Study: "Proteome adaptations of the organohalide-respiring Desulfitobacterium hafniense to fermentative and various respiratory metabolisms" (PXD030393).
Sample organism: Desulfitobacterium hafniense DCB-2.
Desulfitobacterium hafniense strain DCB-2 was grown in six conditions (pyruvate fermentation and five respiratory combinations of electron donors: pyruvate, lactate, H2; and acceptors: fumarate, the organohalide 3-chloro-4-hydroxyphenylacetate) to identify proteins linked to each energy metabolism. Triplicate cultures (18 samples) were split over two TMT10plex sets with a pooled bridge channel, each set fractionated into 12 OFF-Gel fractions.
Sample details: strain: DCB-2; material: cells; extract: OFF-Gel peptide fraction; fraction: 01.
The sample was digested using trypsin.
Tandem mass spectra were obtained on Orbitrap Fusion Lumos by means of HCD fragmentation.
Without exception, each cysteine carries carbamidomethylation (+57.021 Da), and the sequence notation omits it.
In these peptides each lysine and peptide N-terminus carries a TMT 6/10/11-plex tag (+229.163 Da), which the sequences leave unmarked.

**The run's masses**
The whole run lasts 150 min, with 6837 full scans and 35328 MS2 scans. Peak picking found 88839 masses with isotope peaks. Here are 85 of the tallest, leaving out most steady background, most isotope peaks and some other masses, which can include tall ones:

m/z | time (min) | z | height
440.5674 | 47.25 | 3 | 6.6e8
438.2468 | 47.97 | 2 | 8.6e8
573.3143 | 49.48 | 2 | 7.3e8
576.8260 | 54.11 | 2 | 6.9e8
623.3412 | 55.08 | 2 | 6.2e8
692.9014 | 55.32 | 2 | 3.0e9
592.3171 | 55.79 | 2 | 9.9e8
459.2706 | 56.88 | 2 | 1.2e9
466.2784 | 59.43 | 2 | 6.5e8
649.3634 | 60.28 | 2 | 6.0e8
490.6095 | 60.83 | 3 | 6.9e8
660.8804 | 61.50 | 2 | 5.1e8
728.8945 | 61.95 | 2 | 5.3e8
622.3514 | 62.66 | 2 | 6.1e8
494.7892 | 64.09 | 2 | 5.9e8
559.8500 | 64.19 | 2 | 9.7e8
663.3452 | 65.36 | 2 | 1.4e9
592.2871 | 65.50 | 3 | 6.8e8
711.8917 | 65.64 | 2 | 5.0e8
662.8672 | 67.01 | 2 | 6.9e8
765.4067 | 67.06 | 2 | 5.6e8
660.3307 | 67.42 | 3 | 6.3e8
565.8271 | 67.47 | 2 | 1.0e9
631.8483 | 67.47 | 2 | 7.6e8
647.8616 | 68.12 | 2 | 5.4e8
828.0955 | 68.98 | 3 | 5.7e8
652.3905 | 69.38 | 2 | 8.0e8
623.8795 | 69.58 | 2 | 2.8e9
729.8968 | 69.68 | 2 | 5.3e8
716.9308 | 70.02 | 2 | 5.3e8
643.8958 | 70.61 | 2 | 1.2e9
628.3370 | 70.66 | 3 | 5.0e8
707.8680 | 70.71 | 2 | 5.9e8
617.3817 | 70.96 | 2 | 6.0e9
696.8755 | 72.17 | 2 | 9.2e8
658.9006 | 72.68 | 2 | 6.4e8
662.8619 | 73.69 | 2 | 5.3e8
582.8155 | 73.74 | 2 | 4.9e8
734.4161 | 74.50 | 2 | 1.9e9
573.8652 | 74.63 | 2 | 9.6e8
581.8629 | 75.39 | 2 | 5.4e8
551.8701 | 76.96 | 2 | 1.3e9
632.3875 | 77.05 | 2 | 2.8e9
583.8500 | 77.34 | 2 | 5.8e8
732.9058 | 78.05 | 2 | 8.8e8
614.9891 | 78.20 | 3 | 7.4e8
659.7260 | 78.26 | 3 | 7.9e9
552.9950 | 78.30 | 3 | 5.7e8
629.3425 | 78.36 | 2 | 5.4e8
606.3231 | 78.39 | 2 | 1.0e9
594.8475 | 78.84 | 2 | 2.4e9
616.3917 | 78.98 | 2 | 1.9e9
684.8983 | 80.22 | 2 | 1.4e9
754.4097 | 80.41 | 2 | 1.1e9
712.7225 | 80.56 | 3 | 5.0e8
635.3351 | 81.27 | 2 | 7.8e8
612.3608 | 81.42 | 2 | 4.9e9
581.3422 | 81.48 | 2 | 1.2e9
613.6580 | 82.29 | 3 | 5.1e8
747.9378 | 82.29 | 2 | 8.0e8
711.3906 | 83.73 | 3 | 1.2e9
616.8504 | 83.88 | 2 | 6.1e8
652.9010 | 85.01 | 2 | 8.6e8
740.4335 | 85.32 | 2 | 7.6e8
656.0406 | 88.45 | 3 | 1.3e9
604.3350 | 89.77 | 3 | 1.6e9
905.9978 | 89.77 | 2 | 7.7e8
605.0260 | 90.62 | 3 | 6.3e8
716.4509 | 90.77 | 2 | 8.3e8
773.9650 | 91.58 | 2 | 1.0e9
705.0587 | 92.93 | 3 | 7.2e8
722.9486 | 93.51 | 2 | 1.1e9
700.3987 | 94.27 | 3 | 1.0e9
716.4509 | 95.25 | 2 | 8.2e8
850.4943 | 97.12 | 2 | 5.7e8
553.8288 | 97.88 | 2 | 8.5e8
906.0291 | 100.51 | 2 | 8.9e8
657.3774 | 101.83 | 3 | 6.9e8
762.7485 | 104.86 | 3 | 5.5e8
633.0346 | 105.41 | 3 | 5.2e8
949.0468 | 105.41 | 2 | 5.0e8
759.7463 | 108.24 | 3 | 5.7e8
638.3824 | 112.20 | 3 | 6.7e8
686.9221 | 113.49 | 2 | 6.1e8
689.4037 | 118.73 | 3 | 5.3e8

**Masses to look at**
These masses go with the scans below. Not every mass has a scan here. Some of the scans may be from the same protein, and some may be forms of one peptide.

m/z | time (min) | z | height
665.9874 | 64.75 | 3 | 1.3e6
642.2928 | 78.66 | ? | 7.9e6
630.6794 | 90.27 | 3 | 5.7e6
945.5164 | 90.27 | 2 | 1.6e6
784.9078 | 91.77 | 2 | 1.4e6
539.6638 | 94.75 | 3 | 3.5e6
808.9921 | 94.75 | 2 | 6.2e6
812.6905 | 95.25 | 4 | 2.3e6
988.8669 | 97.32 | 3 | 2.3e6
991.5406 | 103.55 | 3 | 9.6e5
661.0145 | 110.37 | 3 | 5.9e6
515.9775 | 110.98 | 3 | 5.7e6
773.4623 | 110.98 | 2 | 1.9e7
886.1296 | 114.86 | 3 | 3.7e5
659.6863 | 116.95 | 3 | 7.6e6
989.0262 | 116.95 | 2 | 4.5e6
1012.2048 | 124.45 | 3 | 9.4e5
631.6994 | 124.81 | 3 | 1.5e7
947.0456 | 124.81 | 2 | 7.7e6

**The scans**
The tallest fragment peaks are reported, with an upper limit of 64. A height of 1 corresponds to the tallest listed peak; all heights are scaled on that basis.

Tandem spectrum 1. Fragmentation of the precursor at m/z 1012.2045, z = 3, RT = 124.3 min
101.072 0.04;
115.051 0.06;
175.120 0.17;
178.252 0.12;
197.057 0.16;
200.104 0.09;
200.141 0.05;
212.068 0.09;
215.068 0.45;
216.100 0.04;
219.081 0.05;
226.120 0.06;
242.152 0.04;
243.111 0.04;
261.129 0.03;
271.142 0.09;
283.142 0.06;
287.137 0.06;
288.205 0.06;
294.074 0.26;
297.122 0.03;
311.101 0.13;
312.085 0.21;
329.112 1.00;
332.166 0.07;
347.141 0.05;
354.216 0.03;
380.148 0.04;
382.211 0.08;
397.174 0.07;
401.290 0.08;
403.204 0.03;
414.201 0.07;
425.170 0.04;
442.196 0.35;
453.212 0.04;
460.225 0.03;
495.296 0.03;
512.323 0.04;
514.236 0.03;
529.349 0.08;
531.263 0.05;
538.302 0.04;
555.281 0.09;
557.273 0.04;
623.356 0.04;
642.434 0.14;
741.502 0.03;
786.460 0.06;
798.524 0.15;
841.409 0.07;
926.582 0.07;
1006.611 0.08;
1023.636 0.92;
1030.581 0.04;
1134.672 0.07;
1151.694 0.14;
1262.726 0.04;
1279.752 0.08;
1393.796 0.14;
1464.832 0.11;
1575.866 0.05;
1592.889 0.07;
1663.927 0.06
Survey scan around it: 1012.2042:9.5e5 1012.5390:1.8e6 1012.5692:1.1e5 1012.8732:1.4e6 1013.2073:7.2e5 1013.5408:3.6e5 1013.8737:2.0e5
Peak assignments: no ion series assigned
Sequences that fit: unidentified

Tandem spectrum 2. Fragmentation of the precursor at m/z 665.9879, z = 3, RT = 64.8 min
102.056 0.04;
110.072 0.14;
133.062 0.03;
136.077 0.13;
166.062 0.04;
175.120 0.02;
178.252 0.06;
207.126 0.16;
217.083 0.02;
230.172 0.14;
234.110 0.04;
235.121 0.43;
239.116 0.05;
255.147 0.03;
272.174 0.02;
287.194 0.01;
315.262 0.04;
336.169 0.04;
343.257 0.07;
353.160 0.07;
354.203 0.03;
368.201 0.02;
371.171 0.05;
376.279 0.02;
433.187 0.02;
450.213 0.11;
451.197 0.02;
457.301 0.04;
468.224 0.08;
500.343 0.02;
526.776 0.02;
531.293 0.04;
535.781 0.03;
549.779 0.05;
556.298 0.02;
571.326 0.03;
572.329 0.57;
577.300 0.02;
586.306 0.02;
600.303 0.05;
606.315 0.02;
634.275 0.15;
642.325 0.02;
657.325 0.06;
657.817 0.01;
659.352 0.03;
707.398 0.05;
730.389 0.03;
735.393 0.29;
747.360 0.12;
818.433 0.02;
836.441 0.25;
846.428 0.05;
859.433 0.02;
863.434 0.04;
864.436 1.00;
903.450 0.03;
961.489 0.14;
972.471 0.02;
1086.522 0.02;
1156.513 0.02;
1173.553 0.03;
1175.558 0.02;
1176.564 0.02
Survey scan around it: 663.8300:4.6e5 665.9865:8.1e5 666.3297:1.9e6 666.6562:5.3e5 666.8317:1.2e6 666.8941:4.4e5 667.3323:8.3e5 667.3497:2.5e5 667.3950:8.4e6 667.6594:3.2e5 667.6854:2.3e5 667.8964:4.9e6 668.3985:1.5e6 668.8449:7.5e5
Peak assignments:
m/z 175.120: y(1)
m/z 272.174: y(2)
m/z 531.293: y(5)
m/z 659.352: y(6)
m/z 730.389: y(7)
m/z 859.433: y(8)
m/z 634.275: b(3)
m/z 747.360: b(4)
m/z 846.428: b(5)
m/z 903.450: b(6)
m/z 255.147: y(2)-17
m/z 642.325: y(6)-17
m/z 1086.522: y(11)-64
m/z 972.471: b(7)-18
m/z 818.433: a(5)
m/z 102.056: immonium E
m/z 230.172: cleaved tag
Sequences that fit:
* CEDLVGSM(ox)EAQGTTPR (confidence 90%)

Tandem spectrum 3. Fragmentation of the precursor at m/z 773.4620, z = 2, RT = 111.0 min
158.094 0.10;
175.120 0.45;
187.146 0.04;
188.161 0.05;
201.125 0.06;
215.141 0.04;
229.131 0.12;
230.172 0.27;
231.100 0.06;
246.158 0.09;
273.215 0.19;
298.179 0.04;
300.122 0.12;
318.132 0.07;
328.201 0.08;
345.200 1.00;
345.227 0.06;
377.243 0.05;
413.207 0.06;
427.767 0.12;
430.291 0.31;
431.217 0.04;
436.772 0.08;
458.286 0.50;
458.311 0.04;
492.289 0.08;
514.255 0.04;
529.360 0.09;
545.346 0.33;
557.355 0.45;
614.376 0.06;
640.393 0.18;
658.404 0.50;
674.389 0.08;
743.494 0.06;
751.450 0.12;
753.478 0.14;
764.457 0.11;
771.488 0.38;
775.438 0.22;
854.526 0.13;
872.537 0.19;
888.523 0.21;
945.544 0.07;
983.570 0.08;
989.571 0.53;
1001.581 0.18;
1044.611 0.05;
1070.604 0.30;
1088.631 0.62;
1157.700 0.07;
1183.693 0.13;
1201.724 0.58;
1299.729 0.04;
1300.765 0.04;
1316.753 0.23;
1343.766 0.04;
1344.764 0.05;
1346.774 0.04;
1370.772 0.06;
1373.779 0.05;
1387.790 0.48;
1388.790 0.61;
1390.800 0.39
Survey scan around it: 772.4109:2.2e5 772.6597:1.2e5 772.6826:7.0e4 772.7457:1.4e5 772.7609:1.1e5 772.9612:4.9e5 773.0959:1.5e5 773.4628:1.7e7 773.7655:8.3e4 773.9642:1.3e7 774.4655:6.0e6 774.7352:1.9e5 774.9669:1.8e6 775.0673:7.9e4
Peak assignments:
m/z 175.120: y(1)
m/z 246.158: y(2)
m/z 345.227: y(3)
m/z 458.311: y(4)
m/z 545.346: y(5)
m/z 674.389: y(6)
m/z 775.438: y(7)
m/z 888.523: y(8)
m/z 989.571: y(9)
m/z 1088.631: y(10)
m/z 1201.724: y(11)
m/z 345.200: b(1)
m/z 458.286: b(2)
m/z 557.355: b(3)
m/z 658.404: b(4)
m/z 771.488: b(5)
m/z 872.537: b(6)
m/z 1001.581: b(7)
m/z 1300.765: b(10)
m/z 158.094: y(1)-17
m/z 229.131: y(2)-17
m/z 328.201: y(3)-17
m/z 640.393: b(4)-18
m/z 753.478: b(5)-18
m/z 854.526: b(6)-18
m/z 983.570: b(7)-18
m/z 1070.604: b(8)-18
m/z 1183.693: b(9)-18
m/z 430.291: a(2)
m/z 529.360: a(3)
m/z 743.494: a(5)
m/z 764.457: precursor-18(2+)
m/z 187.146: int TI-28
m/z 201.125: int VT
m/z 215.141: int TI
m/z 231.100: int TE
m/z 300.122: int TES-18
m/z 318.132: int TES
m/z 431.217: int ITES
m/z 230.172: cleaved tag
Sequences that fit:
* DIVTITESIVAR (confidence 99%)

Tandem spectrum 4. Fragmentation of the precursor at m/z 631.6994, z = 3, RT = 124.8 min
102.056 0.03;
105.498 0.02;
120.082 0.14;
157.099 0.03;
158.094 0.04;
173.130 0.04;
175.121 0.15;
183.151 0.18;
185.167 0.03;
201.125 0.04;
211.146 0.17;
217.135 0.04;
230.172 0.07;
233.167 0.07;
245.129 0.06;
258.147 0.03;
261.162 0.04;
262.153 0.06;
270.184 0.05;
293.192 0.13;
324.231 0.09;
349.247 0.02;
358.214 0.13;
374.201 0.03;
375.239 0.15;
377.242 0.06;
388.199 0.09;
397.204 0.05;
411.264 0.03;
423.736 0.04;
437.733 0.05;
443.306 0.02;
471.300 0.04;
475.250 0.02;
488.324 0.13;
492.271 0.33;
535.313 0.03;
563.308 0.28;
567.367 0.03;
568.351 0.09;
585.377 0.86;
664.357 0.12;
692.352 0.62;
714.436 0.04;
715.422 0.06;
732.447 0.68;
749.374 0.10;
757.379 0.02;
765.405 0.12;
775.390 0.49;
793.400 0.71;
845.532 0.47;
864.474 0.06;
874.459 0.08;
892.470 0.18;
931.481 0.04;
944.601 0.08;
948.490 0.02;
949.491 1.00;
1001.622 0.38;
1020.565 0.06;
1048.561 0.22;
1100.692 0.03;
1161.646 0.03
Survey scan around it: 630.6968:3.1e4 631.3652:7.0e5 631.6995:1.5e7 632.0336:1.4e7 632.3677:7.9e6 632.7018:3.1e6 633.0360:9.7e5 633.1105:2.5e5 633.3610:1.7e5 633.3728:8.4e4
Peak assignments:
m/z 175.121: y(1)
m/z 262.153: y(2)
m/z 375.239: y(3)
m/z 488.324: y(4)
m/z 585.377: y(5)
m/z 293.192: y(5)(2+)
m/z 732.447: y(6)
m/z 845.532: y(7)
m/z 944.601: y(8)
m/z 1001.622: y(9)
m/z 1100.692: y(10)
m/z 377.242: b(1)
m/z 492.271: b(2)
m/z 563.308: b(3)
m/z 692.352: b(4)
m/z 793.400: b(5)
m/z 892.470: b(6)
m/z 949.491: b(7)
m/z 1048.561: b(8)
m/z 1161.646: b(9)
m/z 158.094: y(1)-17
m/z 245.129: y(2)-17
m/z 358.214: y(3)-17
m/z 471.300: y(4)-17
m/z 567.367: y(5)-18
m/z 568.351: y(5)-17
m/z 714.436: y(6)-18
m/z 715.422: y(6)-17
m/z 775.390: b(5)-18
m/z 874.459: b(6)-18
m/z 931.481: b(7)-18
m/z 349.247: a(1)
m/z 535.313: a(3)
m/z 664.357: a(4)
m/z 765.405: a(5)
m/z 864.474: a(6)
m/z 1020.565: a(8)
m/z 157.099: int VG
m/z 173.130: int TV-28
m/z 183.151: int PI-28
m/z 201.125: int TV
m/z 211.146: int PI
m/z 233.167: int IF-28
m/z 258.147: int TVG
m/z 261.162: int IF
m/z 270.184: int GVI
m/z 324.231: int PIL
m/z 411.264: int PILS
m/z 102.056: immonium E
m/z 120.082: immonium F
m/z 230.172: cleaved tag
Sequences that fit:
* FDAETVGVIFPILSR (confidence 99%)

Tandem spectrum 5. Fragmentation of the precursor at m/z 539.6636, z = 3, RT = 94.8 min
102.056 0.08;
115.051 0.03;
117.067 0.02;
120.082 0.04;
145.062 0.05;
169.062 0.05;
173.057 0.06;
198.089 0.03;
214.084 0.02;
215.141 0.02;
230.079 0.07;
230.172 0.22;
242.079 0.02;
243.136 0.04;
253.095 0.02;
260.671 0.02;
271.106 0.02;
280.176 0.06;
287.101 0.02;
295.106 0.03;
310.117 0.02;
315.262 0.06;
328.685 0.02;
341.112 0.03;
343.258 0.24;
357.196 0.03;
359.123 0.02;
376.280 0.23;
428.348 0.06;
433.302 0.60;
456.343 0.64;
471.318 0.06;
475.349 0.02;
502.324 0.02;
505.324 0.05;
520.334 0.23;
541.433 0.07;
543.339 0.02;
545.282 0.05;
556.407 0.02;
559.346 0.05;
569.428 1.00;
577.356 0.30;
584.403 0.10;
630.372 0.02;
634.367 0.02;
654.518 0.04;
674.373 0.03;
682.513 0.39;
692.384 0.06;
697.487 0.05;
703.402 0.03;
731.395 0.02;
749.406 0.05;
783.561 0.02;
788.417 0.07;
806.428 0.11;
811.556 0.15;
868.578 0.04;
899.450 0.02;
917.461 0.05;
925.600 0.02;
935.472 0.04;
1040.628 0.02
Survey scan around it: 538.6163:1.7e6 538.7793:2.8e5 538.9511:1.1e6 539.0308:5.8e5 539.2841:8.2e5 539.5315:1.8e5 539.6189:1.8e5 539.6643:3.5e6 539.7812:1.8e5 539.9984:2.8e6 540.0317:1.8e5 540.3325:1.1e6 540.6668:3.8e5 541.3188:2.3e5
Peak assignments:
m/z 376.280: y(1)
m/z 433.302: y(2)
m/z 520.334: y(3)
m/z 260.671: y(3)(2+)
m/z 577.356: y(4)
m/z 692.384: y(5)
m/z 749.406: y(6)
m/z 806.428: y(7)
m/z 935.472: y(8)
m/z 343.258: b(1)
m/z 456.343: b(2)
m/z 569.428: b(3)
m/z 682.513: b(4)
m/z 811.556: b(5)
m/z 868.578: b(6)
m/z 925.600: b(7)
m/z 1040.628: b(8)
m/z 502.324: y(3)-18
m/z 559.346: y(4)-18
m/z 280.176: y(4)-18(2+)
m/z 674.373: y(5)-18
m/z 731.395: y(6)-18
m/z 788.417: y(7)-18
m/z 917.461: y(8)-18
m/z 315.262: a(1)
m/z 428.348: a(2)
m/z 541.433: a(3)
m/z 654.518: a(4)
m/z 783.561: a(5)
m/z 115.051: int GG
m/z 117.067: int GS-28
m/z 145.062: int GS
m/z 173.057: int GD
m/z 215.141: int IE-28
m/z 230.079: int GGD
m/z 243.136: int IE
m/z 287.101: int GGDG
m/z 359.123: int EGGD
m/z 102.056: immonium E
m/z 230.172: cleaved tag
Sequences that fit:
* LIIIEGGDGSGK (confidence 99%)

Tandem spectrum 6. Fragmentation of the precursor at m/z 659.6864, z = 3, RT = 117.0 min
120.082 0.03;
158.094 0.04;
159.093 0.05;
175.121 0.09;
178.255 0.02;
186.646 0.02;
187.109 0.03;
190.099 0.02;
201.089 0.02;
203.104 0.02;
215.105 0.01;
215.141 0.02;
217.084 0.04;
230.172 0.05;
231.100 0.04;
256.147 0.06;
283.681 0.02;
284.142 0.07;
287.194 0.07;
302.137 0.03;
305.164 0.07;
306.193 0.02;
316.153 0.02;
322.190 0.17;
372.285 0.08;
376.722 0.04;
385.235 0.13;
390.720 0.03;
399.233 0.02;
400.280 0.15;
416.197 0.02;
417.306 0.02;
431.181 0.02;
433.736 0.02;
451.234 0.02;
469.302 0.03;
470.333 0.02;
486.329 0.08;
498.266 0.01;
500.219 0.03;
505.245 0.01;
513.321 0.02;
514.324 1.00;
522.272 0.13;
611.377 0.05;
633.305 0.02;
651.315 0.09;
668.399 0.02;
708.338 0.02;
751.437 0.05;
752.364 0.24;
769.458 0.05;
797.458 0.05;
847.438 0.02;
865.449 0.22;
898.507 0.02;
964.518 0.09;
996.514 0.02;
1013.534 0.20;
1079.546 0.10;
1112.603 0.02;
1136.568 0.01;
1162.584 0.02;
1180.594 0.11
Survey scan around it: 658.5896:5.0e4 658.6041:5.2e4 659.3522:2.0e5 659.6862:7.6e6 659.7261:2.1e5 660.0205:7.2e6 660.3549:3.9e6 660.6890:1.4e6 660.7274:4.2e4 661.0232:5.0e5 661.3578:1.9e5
Peak assignments:
m/z 175.121: y(1)
m/z 322.190: y(2)
m/z 451.234: y(3)
m/z 522.272: y(4)
m/z 651.315: y(5)
m/z 752.364: y(6)
m/z 865.449: y(7)
m/z 964.518: y(8)
m/z 1079.546: y(9)
m/z 1180.594: y(10)
m/z 287.194: b(1)
m/z 400.280: b(2)
m/z 514.324: b(3)
m/z 611.377: b(4)
m/z 797.458: b(5)
m/z 898.507: b(6)
m/z 1013.534: b(7)
m/z 1112.603: b(8)
m/z 158.094: y(1)-17
m/z 305.164: y(2)-17
m/z 505.245: y(4)-17
m/z 633.305: y(5)-18
m/z 847.438: y(7)-18
m/z 1162.584: y(10)-18
m/z 996.514: b(7)-17
m/z 372.285: a(2)
m/z 486.329: a(3)
m/z 769.458: a(5)
m/z 187.109: int DV-28
m/z 201.089: int EA
m/z 203.104: int TE-28
m/z 215.105: int DV
m/z 215.141: int LT
m/z 217.084: int TD
m/z 231.100: int TE
m/z 256.147: int PW-28
m/z 284.142: int PW
m/z 302.137: int TEA
m/z 316.153: int TDV
m/z 431.181: int TEAE
m/z 500.219: int PWTD
m/z 120.082: immonium F
m/z 159.093: immonium W
m/z 230.172: cleaved tag
Sequences that fit:
* GINPWTDVLTEAEFR (confidence 99%)

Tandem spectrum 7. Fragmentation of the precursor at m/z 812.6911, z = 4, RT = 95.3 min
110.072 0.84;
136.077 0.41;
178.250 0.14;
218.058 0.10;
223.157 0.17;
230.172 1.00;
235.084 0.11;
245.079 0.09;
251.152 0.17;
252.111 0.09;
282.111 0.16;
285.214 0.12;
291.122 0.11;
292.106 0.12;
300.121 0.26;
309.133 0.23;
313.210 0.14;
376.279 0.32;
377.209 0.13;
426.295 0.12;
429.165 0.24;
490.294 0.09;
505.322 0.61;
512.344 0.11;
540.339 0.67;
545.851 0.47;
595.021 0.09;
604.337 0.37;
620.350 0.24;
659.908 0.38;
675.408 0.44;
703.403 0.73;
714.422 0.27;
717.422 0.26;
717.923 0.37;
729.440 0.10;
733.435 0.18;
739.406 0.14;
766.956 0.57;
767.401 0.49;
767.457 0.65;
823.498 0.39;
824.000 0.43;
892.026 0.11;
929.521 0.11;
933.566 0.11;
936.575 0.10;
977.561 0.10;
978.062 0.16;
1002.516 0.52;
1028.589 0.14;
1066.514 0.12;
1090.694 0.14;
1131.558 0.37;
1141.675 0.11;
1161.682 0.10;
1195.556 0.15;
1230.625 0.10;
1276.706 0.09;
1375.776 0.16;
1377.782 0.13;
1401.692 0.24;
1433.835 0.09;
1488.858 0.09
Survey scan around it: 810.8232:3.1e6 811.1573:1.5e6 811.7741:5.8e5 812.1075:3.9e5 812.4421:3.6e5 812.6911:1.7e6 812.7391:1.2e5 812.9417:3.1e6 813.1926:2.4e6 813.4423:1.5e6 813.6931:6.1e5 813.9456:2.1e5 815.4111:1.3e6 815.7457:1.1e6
Peak assignments:
m/z 376.279: y(1)
m/z 505.322: y(2)
m/z 620.350: y(3)
m/z 733.435: y(4)
m/z 1090.694: y(5)
m/z 545.851: y(5)(2+)
m/z 659.908: y(7)(2+)
m/z 1433.835: y(8)
m/z 717.422: y(8)(2+)
m/z 766.956: y(9)(2+)
m/z 823.498: y(10)(2+)
m/z 892.026: y(11)(2+)
m/z 595.021: y(11)(3+)
m/z 977.561: y(13)(2+)
m/z 377.209: b(1)
m/z 490.294: b(2)
m/z 604.337: b(3)
m/z 767.401: b(4)
m/z 1066.514: b(7)
m/z 1195.556: b(8)
m/z 426.295: b(2)-64
m/z 540.339: b(3)-64
m/z 703.403: b(4)-64
m/z 1002.516: b(7)-64
m/z 1131.558: b(8)-64
m/z 1230.625: b(9)-64
m/z 1401.692: b(11)-64
m/z 739.406: a(4)
m/z 223.157: int HL-28
m/z 245.079: int DE
m/z 251.152: int HL
m/z 252.111: int NH
m/z 282.111: int PSD-18
m/z 300.121: int PSD
m/z 309.133: int GNH
m/z 429.165: int PSDE
m/z 110.072: immonium H
m/z 136.077: immonium Y
m/z 230.172: cleaved tag
m/z 717.923: y(8)(2+) isotope
m/z 767.457: y(9)(2+) isotope
m/z 824.000: y(10)(2+) isotope
m/z 978.062: y(13)(2+) isotope
Sequences that fit:
* M(ox)LNYPSDEVGNHLVDLDKLDEK (confidence 99%)

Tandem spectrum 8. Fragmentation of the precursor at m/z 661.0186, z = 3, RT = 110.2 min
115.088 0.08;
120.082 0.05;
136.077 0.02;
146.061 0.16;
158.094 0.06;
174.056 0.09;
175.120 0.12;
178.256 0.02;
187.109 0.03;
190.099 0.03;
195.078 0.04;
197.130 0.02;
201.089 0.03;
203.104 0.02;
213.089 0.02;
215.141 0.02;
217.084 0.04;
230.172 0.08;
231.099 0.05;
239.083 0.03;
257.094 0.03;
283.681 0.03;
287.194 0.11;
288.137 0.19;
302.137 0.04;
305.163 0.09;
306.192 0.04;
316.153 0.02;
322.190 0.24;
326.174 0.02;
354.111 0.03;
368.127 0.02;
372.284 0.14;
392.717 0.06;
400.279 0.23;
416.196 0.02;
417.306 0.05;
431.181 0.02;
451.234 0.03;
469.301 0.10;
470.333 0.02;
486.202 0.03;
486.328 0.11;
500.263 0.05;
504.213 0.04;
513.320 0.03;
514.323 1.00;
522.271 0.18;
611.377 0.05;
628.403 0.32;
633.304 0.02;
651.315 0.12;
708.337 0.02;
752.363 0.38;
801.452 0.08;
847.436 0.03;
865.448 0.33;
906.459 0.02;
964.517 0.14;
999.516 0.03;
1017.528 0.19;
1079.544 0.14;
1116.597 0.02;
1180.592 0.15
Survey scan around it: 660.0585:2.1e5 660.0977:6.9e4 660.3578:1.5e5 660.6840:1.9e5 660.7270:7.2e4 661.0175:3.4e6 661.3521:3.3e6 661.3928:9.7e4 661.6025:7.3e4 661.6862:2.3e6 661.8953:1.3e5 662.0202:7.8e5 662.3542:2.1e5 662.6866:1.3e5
Compared with scan 6, the neutral mass is about 4.00 Da heavier. The peaks in common include scan 6's y(3), y(4), y(5), y(6), y(7), y(8), y(9) and y(10). Moved by the same mass: that scan's b(5) to 801.452, b(7) to 1017.528, b(8) to 1116.597.
Peak assignments:
m/z 175.120: y(1)
m/z 322.190: y(2)
m/z 451.234: y(3)
m/z 522.271: y(4)
m/z 651.315: y(5)
m/z 752.363: y(6)
m/z 865.448: y(7)
m/z 964.517: y(8)
m/z 1079.544: y(9)
m/z 1180.592: y(10)
m/z 287.194: b(1)
m/z 400.279: b(2)
m/z 514.323: b(3)
m/z 611.377: b(4)
m/z 801.452: b(5)
m/z 1017.528: b(7)
m/z 1116.597: b(8)
m/z 158.094: y(1)-17
m/z 305.163: y(2)-17
m/z 633.304: y(5)-18
m/z 847.436: y(7)-18
m/z 999.516: b(7)-18
m/z 372.284: a(2)
m/z 486.328: a(3)
m/z 197.130: int LT-18
m/z 201.089: int EA
m/z 203.104: int TE-28
m/z 213.089: int TE-18
m/z 215.141: int LT
m/z 217.084: int TD
m/z 231.099: int TE
m/z 288.137: int PW(kyn)
m/z 302.137: int TEA
m/z 316.153: int TDV
m/z 431.181: int TEAE
m/z 504.213: int PW(kyn)TD
m/z 120.082: immonium F
m/z 230.172: cleaved tag
Sequences that fit:
* GINPW(kyn)TDVLTEAEFR (confidence 90%)

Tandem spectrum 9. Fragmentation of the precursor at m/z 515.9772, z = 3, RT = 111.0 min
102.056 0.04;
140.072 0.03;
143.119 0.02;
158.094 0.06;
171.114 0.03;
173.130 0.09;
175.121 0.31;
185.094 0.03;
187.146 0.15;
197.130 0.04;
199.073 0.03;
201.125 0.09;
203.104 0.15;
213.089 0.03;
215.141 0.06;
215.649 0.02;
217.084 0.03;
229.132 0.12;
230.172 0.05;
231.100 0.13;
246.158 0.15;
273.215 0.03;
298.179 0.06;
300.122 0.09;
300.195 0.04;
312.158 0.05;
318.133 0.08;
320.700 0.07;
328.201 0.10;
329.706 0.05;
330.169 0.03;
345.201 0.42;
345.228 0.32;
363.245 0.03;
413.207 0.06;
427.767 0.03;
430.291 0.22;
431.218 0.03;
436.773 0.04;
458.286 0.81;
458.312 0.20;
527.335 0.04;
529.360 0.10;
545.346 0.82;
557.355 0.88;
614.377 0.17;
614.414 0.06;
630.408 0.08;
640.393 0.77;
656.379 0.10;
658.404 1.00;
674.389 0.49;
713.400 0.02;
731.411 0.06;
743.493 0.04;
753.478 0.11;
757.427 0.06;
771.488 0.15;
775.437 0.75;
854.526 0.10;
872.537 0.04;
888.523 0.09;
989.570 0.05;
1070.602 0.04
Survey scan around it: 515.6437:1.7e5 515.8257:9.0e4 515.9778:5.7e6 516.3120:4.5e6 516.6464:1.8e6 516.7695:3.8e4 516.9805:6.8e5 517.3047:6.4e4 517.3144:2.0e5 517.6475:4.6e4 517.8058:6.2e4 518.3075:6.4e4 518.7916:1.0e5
The same neutral mass as scan 3, at another charge and at about the same time. Shared peaks include scan 3's y(2), y(3), y(4), y(5), y(6), y(7), y(8) and y(9).
Peak assignments:
m/z 175.121: y(1)
m/z 246.158: y(2)
m/z 345.228: y(3)
m/z 458.312: y(4)
m/z 545.346: y(5)
m/z 674.389: y(6)
m/z 775.437: y(7)
m/z 888.523: y(8)
m/z 989.570: y(9)
m/z 345.201: b(1)
m/z 458.286: b(2)
m/z 557.355: b(3)
m/z 658.404: b(4)
m/z 771.488: b(5)
m/z 872.537: b(6)
m/z 158.094: y(1)-17
m/z 229.132: y(2)-17
m/z 328.201: y(3)-17
m/z 527.335: y(5)-18
m/z 656.379: y(6)-18
m/z 757.427: y(7)-18
m/z 640.393: b(4)-18
m/z 753.478: b(5)-18
m/z 854.526: b(6)-18
m/z 1070.602: b(8)-18
m/z 430.291: a(2)
m/z 529.360: a(3)
m/z 630.408: a(4)
m/z 743.493: a(5)
m/z 143.119: int VA-28
m/z 171.114: int VA
m/z 173.130: int VT-28
m/z 187.146: int TI-28
m/z 197.130: int TI-18
m/z 199.073: int ES-18
m/z 201.125: int VT
m/z 203.104: int TE-28
m/z 213.089: int TE-18
m/z 215.141: int TI
m/z 217.084: int ES
m/z 231.100: int TE
m/z 300.122: int TES-18
m/z 300.195: int SIV
m/z 312.158: int ESI-18
m/z 318.133: int TES
m/z 330.169: int ESI
m/z 431.218: int ITES
m/z 102.056: immonium E
m/z 230.172: cleaved tag
Sequences that fit:
* DIVTITESIVAR (confidence 99%)

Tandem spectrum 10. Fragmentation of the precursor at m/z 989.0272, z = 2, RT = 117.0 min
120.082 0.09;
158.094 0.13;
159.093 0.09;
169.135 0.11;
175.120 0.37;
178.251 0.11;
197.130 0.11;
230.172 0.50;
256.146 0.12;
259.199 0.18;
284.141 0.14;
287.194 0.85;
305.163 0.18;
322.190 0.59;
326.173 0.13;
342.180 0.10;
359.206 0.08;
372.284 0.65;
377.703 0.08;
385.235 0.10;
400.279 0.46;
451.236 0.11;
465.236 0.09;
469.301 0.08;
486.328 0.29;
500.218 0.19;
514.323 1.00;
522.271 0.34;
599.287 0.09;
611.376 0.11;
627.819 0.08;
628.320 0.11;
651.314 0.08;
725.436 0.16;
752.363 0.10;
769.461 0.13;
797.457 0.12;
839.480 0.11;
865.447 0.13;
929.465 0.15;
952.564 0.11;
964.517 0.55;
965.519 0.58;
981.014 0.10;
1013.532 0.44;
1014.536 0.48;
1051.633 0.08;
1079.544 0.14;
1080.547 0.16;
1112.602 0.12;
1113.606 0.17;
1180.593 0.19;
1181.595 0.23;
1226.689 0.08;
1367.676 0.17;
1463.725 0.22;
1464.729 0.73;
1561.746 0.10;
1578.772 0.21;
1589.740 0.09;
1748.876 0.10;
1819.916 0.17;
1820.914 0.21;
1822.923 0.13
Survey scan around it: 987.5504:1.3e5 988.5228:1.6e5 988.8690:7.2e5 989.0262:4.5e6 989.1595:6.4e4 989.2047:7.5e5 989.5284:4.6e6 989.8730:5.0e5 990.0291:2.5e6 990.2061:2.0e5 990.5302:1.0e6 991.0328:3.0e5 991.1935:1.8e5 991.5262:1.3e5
Same neutral mass as scan 6, in a different charge state and at about the same time. Shared peaks include that scan's y(3), y(4), y(5), y(6), y(7), y(8), y(9) and y(10).
Peak assignments:
m/z 175.120: y(1)
m/z 322.190: y(2)
m/z 451.236: y(3)
m/z 522.271: y(4)
m/z 651.314: y(5)
m/z 752.363: y(6)
m/z 865.447: y(7)
m/z 964.517: y(8)
m/z 1079.544: y(9)
m/z 1180.593: y(10)
m/z 1463.725: y(12)
m/z 287.194: b(1)
m/z 400.279: b(2)
m/z 514.323: b(3)
m/z 611.376: b(4)
m/z 797.457: b(5)
m/z 1013.532: b(7)
m/z 1112.602: b(8)
m/z 158.094: y(1)-17
m/z 305.163: y(2)-17
m/z 259.199: a(1)
m/z 372.284: a(2)
m/z 486.328: a(3)
m/z 769.461: a(5)
m/z 256.146: int PW-28
m/z 284.141: int PW
m/z 500.218: int PWTD
m/z 599.287: int PWTDV
m/z 120.082: immonium F
m/z 159.093: immonium W
m/z 230.172: cleaved tag
m/z 965.519: y(8) isotope
m/z 1014.536: b(7) isotope
m/z 1080.547: y(9) isotope
m/z 1181.595: y(10) isotope
Sequences that fit:
* GINPWTDVLTEAEFR (confidence 99%)

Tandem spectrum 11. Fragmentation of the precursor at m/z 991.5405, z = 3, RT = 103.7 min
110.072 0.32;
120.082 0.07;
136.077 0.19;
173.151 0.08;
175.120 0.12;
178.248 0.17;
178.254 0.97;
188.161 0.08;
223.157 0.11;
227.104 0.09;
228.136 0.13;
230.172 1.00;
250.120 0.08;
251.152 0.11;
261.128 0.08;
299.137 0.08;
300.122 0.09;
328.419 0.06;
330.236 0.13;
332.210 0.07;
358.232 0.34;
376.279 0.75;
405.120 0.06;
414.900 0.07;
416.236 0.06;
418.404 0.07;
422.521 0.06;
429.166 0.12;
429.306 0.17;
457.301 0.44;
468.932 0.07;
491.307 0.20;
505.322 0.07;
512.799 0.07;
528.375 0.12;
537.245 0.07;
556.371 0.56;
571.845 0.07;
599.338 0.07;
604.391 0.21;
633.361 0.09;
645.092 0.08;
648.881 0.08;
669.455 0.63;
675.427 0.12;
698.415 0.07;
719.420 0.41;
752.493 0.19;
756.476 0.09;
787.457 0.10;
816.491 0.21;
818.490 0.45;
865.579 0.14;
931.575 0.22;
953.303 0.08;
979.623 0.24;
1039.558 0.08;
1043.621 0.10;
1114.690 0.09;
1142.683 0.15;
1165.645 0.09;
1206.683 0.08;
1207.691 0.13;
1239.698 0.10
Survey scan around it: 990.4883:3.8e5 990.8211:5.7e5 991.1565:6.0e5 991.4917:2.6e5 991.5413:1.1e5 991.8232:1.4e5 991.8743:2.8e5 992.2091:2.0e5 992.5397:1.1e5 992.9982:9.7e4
Peak assignments:
m/z 376.279: y(1)
m/z 491.307: y(2)
m/z 604.391: y(3)
m/z 719.420: y(4)
m/z 818.490: y(5)
m/z 931.575: y(6)
m/z 1239.698: y(9)
m/z 358.232: b(1)
m/z 457.301: b(2)
m/z 556.371: b(3)
m/z 669.455: b(4)
m/z 816.491: b(5)
m/z 1043.621: b(7)
m/z 1206.683: b(8)
m/z 1165.645: y(8)-17
m/z 752.493: b(5)-64
m/z 865.579: b(6)-64
m/z 979.623: b(7)-64
m/z 1142.683: b(8)-64
m/z 330.236: a(1)
m/z 429.306: a(2)
m/z 528.375: a(3)
m/z 223.157: int HL-28
m/z 228.136: int LN
m/z 251.152: int HL
m/z 261.128: int LM(ox)
m/z 300.122: int PSD
m/z 429.166: int PSDE
m/z 110.072: immonium H
m/z 136.077: immonium Y
m/z 230.172: cleaved tag
Sequences that fit:
* QVVLM(ox)LNYPSDEVGNHLVDLDK (confidence 99%)

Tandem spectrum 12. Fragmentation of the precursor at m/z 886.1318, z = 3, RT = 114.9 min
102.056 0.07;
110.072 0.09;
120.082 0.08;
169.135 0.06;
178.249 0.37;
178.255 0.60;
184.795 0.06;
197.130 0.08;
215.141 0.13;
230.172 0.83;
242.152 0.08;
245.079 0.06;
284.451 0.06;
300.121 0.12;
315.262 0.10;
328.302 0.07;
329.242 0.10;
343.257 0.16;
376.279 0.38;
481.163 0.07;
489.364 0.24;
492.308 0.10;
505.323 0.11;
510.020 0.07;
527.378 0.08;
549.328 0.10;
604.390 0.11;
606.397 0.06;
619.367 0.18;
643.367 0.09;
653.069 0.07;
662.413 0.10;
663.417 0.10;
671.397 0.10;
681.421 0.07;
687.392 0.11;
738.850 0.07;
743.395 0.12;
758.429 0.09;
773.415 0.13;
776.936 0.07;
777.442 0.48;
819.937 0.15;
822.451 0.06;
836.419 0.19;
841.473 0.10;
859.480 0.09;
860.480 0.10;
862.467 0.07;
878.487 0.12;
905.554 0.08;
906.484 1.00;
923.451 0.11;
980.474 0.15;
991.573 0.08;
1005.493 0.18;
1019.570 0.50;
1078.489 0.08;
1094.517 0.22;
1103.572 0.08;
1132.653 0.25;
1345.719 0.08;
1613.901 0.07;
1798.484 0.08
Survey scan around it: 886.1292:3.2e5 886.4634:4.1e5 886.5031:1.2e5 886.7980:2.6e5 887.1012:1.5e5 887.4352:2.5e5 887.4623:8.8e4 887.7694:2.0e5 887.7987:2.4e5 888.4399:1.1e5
Peak assignments:
m/z 376.279: y(1)
m/z 505.323: y(2)
m/z 619.367: y(3)
m/z 836.419: y(5)
m/z 923.451: y(6)
m/z 980.474: y(7)
m/z 1094.517: y(8)
m/z 329.242: b(1)
m/z 492.308: b(2)
m/z 549.328: b(3)
m/z 662.413: b(4)
m/z 777.442: b(5)
m/z 906.484: b(6)
m/z 1019.570: b(7)
m/z 1132.653: b(8)
m/z 878.487: a(6)
m/z 991.573: a(7)
m/z 102.056: immonium E
m/z 230.172: cleaved tag
Sequences that fit:
* VYGLDEILTESINGSGCNEK (confidence 99%)
Another precursor seems to contribute: LAEQSTLSSAQIETIIHDIK (3+), giving y(2) 489.364, y(3) 604.390, b(4) 671.397, b(5) 758.429, b(6) 859.480, b(11) 1345.719

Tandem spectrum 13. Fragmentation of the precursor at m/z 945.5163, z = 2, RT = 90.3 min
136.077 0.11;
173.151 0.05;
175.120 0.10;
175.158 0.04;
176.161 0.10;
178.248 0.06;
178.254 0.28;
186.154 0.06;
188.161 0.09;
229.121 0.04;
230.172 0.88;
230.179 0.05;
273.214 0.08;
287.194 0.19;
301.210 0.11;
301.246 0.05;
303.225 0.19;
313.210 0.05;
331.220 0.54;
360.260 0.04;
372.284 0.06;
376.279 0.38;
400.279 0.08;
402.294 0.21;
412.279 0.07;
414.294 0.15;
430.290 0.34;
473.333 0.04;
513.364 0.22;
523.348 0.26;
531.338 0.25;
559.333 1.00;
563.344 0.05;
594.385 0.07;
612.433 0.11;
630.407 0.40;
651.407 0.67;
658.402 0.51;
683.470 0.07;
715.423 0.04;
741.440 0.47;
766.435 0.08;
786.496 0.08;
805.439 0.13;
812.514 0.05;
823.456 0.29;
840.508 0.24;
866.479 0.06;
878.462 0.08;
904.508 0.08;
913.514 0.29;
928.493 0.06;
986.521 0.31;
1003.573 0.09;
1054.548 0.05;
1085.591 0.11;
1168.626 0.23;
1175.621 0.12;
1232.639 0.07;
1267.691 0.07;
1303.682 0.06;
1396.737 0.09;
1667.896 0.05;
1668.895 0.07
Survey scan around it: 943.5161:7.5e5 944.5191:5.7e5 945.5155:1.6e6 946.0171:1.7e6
Peak assignments:
m/z 376.279: y(1)
m/z 523.348: y(2)
m/z 594.385: y(3)
m/z 651.407: y(4)
m/z 766.435: y(5)
m/z 823.456: y(6)
m/z 986.521: y(7)
m/z 1085.591: y(8)
m/z 1232.639: y(9)
m/z 331.220: b(1)
m/z 430.290: b(2)
m/z 559.333: b(3)
m/z 658.402: b(4)
m/z 805.439: b(5)
m/z 904.508: b(6)
m/z 1168.626: y(9)-64
m/z 1267.691: y(10)-64
m/z 1396.737: y(11)-64
m/z 412.279: b(2)-18
m/z 741.440: b(5)-64
m/z 840.508: b(6)-64
m/z 1003.573: b(7)-64
m/z 1175.621: b(9)-64
m/z 1303.682: b(11)-64
m/z 303.225: a(1)
m/z 402.294: a(2)
m/z 531.338: a(3)
m/z 630.407: a(4)
m/z 913.514: precursor-64(2+)
m/z 229.121: int VE
m/z 136.077: immonium Y
m/z 230.172: cleaved tag
Sequences that fit:
* TVEVM(ox)VYGDGAFK (confidence 99%)

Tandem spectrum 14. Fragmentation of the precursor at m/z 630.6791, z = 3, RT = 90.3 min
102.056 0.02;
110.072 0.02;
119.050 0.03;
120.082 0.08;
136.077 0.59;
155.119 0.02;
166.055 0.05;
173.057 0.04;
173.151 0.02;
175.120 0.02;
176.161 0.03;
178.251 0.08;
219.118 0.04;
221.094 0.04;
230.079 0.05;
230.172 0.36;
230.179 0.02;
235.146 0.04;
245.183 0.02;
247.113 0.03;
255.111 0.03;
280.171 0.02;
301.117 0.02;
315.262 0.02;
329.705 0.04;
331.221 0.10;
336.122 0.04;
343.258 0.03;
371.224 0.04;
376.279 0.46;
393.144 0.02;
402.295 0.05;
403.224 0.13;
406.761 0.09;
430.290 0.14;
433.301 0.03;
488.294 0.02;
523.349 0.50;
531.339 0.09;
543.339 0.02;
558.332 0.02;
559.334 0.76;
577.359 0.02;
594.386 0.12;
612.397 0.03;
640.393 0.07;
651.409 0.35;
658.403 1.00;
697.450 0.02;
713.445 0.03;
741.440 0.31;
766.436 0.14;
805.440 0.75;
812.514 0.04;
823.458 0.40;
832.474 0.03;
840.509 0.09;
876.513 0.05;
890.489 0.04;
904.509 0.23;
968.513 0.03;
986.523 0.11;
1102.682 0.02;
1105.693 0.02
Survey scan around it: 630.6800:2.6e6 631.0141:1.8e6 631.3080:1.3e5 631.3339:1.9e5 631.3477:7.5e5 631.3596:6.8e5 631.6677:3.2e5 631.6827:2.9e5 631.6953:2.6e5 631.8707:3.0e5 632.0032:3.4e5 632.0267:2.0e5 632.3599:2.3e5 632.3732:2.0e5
The same neutral mass as scan 13, in a different charge state and at about the same time. The peaks in common include scan 13's b(6), y(1), y(2), y(3), y(4), y(5), y(6) and y(7).
Peak assignments:
m/z 376.279: y(1)
m/z 523.349: y(2)
m/z 594.386: y(3)
m/z 651.409: y(4)
m/z 766.436: y(5)
m/z 823.458: y(6)
m/z 986.523: y(7)
m/z 331.221: b(1)
m/z 430.290: b(2)
m/z 559.334: b(3)
m/z 658.403: b(4)
m/z 805.440: b(5)
m/z 904.509: b(6)
m/z 577.359: y(3)-17
m/z 403.224: y(6)-18(2+)
m/z 968.513: y(7)-18
m/z 640.393: b(4)-18
m/z 741.440: b(5)-64
m/z 840.509: b(6)-64
m/z 402.295: a(2)
m/z 531.339: a(3)
m/z 876.513: a(6)
m/z 173.057: int GD
m/z 219.118: int VM(ox)-28
m/z 221.094: int YG
m/z 230.079: int GDG
m/z 247.113: int VM(ox)
m/z 301.117: int GDGA
m/z 336.122: int YGD
m/z 393.144: int YGDG
m/z 102.056: immonium E
m/z 120.082: immonium F
m/z 136.077: immonium Y
m/z 230.172: cleaved tag
Sequences that fit:
* TVEVM(ox)VYGDGAFK (confidence 99%)

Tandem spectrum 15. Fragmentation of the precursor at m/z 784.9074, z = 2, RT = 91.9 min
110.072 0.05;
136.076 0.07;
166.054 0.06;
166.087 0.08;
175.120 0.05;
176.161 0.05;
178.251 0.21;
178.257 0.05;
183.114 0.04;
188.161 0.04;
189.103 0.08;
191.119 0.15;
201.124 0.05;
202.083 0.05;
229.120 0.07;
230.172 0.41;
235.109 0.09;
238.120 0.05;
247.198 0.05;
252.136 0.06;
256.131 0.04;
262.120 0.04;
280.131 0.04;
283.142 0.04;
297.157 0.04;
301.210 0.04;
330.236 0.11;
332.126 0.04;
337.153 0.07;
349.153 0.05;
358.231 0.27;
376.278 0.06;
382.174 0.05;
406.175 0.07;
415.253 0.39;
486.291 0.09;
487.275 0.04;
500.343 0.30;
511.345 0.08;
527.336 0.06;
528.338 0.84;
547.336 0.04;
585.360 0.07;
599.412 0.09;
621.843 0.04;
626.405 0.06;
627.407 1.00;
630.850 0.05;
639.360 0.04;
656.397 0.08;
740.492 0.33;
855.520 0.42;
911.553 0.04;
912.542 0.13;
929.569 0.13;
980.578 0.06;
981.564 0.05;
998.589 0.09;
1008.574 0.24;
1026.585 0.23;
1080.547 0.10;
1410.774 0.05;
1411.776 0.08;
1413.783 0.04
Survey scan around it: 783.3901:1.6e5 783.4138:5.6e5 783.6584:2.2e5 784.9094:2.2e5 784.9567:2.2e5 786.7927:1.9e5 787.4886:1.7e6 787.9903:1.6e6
Peak assignments: no ion series assigned
Sequences that fit: unidentified

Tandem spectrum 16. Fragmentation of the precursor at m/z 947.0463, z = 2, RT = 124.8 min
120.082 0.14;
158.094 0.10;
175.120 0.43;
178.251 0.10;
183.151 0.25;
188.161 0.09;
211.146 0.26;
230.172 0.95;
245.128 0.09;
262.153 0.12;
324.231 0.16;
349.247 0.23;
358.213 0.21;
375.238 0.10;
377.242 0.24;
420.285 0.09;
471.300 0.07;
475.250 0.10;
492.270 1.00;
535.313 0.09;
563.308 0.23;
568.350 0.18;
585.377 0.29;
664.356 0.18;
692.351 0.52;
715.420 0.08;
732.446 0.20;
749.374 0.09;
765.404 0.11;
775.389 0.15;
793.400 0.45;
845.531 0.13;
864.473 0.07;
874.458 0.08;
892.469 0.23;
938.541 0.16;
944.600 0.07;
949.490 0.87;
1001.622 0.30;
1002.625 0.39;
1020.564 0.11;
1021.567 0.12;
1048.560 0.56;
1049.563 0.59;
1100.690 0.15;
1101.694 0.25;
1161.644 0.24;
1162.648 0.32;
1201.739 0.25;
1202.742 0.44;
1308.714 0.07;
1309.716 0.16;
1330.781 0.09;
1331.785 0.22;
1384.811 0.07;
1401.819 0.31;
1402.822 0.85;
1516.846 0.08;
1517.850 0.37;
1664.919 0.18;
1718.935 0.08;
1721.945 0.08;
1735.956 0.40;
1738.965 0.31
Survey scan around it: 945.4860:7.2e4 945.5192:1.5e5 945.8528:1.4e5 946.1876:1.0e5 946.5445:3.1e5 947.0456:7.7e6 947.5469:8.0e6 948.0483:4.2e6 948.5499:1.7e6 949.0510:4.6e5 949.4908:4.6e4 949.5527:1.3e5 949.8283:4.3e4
The same neutral mass as scan 4, at another charge and at about the same time. The peaks in common include that scan's y(2), y(3), y(5), y(6), y(7), y(8), y(9) and y(10).
Peak assignments:
m/z 175.120: y(1)
m/z 262.153: y(2)
m/z 375.238: y(3)
m/z 585.377: y(5)
m/z 732.446: y(6)
m/z 845.531: y(7)
m/z 944.600: y(8)
m/z 1001.622: y(9)
m/z 1100.690: y(10)
m/z 1201.739: y(11)
m/z 1330.781: y(12)
m/z 1401.819: y(13)
m/z 1516.846: y(14)
m/z 377.242: b(1)
m/z 492.270: b(2)
m/z 563.308: b(3)
m/z 692.351: b(4)
m/z 793.400: b(5)
m/z 892.469: b(6)
m/z 949.490: b(7)
m/z 1048.560: b(8)
m/z 1161.644: b(9)
m/z 1308.714: b(10)
m/z 158.094: y(1)-17
m/z 245.128: y(2)-17
m/z 358.213: y(3)-17
m/z 471.300: y(4)-17
m/z 568.350: y(5)-17
m/z 715.420: y(6)-17
m/z 775.389: b(5)-18
m/z 874.458: b(6)-18
m/z 349.247: a(1)
m/z 535.313: a(3)
m/z 664.356: a(4)
m/z 765.404: a(5)
m/z 864.473: a(6)
m/z 1020.564: a(8)
m/z 183.151: int PI-28
m/z 211.146: int PI
m/z 324.231: int PIL
m/z 120.082: immonium F
m/z 230.172: cleaved tag
m/z 1021.567: a(8) isotope
m/z 1049.563: b(8) isotope
m/z 1162.648: b(9) isotope
Sequences that fit:
* FDAETVGVIFPILSR (confidence 99%)

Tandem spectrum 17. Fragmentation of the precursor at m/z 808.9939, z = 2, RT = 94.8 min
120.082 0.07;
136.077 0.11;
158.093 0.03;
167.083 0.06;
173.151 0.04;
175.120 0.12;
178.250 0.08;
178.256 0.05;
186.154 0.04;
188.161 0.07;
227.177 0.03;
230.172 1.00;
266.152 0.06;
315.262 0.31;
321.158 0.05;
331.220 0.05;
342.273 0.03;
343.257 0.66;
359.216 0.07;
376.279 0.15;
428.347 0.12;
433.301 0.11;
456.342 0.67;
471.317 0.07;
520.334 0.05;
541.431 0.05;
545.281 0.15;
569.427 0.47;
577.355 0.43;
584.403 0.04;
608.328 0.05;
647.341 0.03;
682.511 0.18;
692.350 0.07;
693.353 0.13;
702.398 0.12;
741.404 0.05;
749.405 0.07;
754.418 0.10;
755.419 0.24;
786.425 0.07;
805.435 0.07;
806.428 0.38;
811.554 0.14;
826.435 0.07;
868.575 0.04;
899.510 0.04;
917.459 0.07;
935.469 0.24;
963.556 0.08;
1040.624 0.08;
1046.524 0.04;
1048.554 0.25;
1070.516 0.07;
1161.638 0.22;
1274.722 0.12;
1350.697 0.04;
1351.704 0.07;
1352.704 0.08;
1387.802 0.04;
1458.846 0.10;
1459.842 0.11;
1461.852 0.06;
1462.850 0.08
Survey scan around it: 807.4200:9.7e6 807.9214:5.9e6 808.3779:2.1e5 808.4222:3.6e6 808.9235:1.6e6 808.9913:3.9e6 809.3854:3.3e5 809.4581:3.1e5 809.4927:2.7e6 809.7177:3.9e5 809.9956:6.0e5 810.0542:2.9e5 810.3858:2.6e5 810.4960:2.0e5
The same neutral mass as scan 5, in a different charge state and at about the same time. Recurring here: that scan's b(8), y(1), y(2), y(3), y(4), y(6), y(7) and y(8).
Peak assignments:
m/z 376.279: y(1)
m/z 433.301: y(2)
m/z 520.334: y(3)
m/z 577.355: y(4)
m/z 749.405: y(6)
m/z 806.428: y(7)
m/z 935.469: y(8)
m/z 1048.554: y(9)
m/z 1161.638: y(10)
m/z 1274.722: y(11)
m/z 343.257: b(1)
m/z 456.342: b(2)
m/z 569.427: b(3)
m/z 682.511: b(4)
m/z 811.554: b(5)
m/z 868.575: b(6)
m/z 1040.624: b(8)
m/z 917.459: y(8)-18
m/z 315.262: a(1)
m/z 428.347: a(2)
m/z 541.431: a(3)
m/z 227.177: int II
m/z 230.172: cleaved tag
Sequences that fit:
* LIIIEGGDGSGK (confidence 99%)

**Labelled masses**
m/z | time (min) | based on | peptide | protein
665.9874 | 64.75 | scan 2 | CEDLVGSM(ox)EAQGTTPR | Coenzyme F420:L-glutamate ligase-like domain-containing protein (B8G0H1)
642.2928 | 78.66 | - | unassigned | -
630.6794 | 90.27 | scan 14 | TVEVM(ox)VYGDGAFK | Coenzyme F420:L-glutamate ligase-like domain-containing protein (B8G0H1)
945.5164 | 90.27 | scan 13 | TVEVM(ox)VYGDGAFK | Coenzyme F420:L-glutamate ligase-like domain-containing protein (B8G0H1)
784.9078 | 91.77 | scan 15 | unassigned | -
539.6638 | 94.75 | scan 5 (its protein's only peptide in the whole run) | LIIIEGGDGSGK | tmk (rests on one peptide)
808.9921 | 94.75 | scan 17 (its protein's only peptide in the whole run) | LIIIEGGDGSGK | tmk (rests on one peptide)
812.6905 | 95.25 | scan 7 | M(ox)LNYPSDEVGNHLVDLDKLDEK | Coenzyme F420:L-glutamate ligase-like domain-containing protein (B8G0H1)
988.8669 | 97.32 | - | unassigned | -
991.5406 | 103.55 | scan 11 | QVVLM(ox)LNYPSDEVGNHLVDLDK | Coenzyme F420:L-glutamate ligase-like domain-containing protein (B8G0H1)
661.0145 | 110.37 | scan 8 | GINPW(kyn)TDVLTEAEFR | Coenzyme F420:L-glutamate ligase-like domain-containing protein (B8G0H1)
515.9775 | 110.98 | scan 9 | DIVTITESIVAR | Coenzyme F420:L-glutamate ligase-like domain-containing protein (B8G0H1)
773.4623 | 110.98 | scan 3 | DIVTITESIVAR | Coenzyme F420:L-glutamate ligase-like domain-containing protein (B8G0H1)
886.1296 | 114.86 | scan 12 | VYGLDEILTESINGSGCNEK | Coenzyme F420:L-glutamate ligase-like domain-containing protein (B8G0H1)
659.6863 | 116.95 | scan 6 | GINPWTDVLTEAEFR | Coenzyme F420:L-glutamate ligase-like domain-containing protein (B8G0H1)
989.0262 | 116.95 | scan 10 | GINPWTDVLTEAEFR | Coenzyme F420:L-glutamate ligase-like domain-containing protein (B8G0H1)
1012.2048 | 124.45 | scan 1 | unassigned | -
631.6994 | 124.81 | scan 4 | FDAETVGVIFPILSR | Coenzyme F420:L-glutamate ligase-like domain-containing protein (B8G0H1)
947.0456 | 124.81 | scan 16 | FDAETVGVIFPILSR | Coenzyme F420:L-glutamate ligase-like domain-containing protein (B8G0H1)

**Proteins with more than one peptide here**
- Scans 2, 3, 4, 6, 7, 8, 9, 10, 11, 12, 13, 14 and 16: 8 peptides of Coenzyme F420:L-glutamate ligase-like domain-containing protein (Dhaf_4913, B8G0H1). These scans cover residues 46-57, 76-90, 106-146, 217-236, 275-287 and 346-361 of its 396 residues.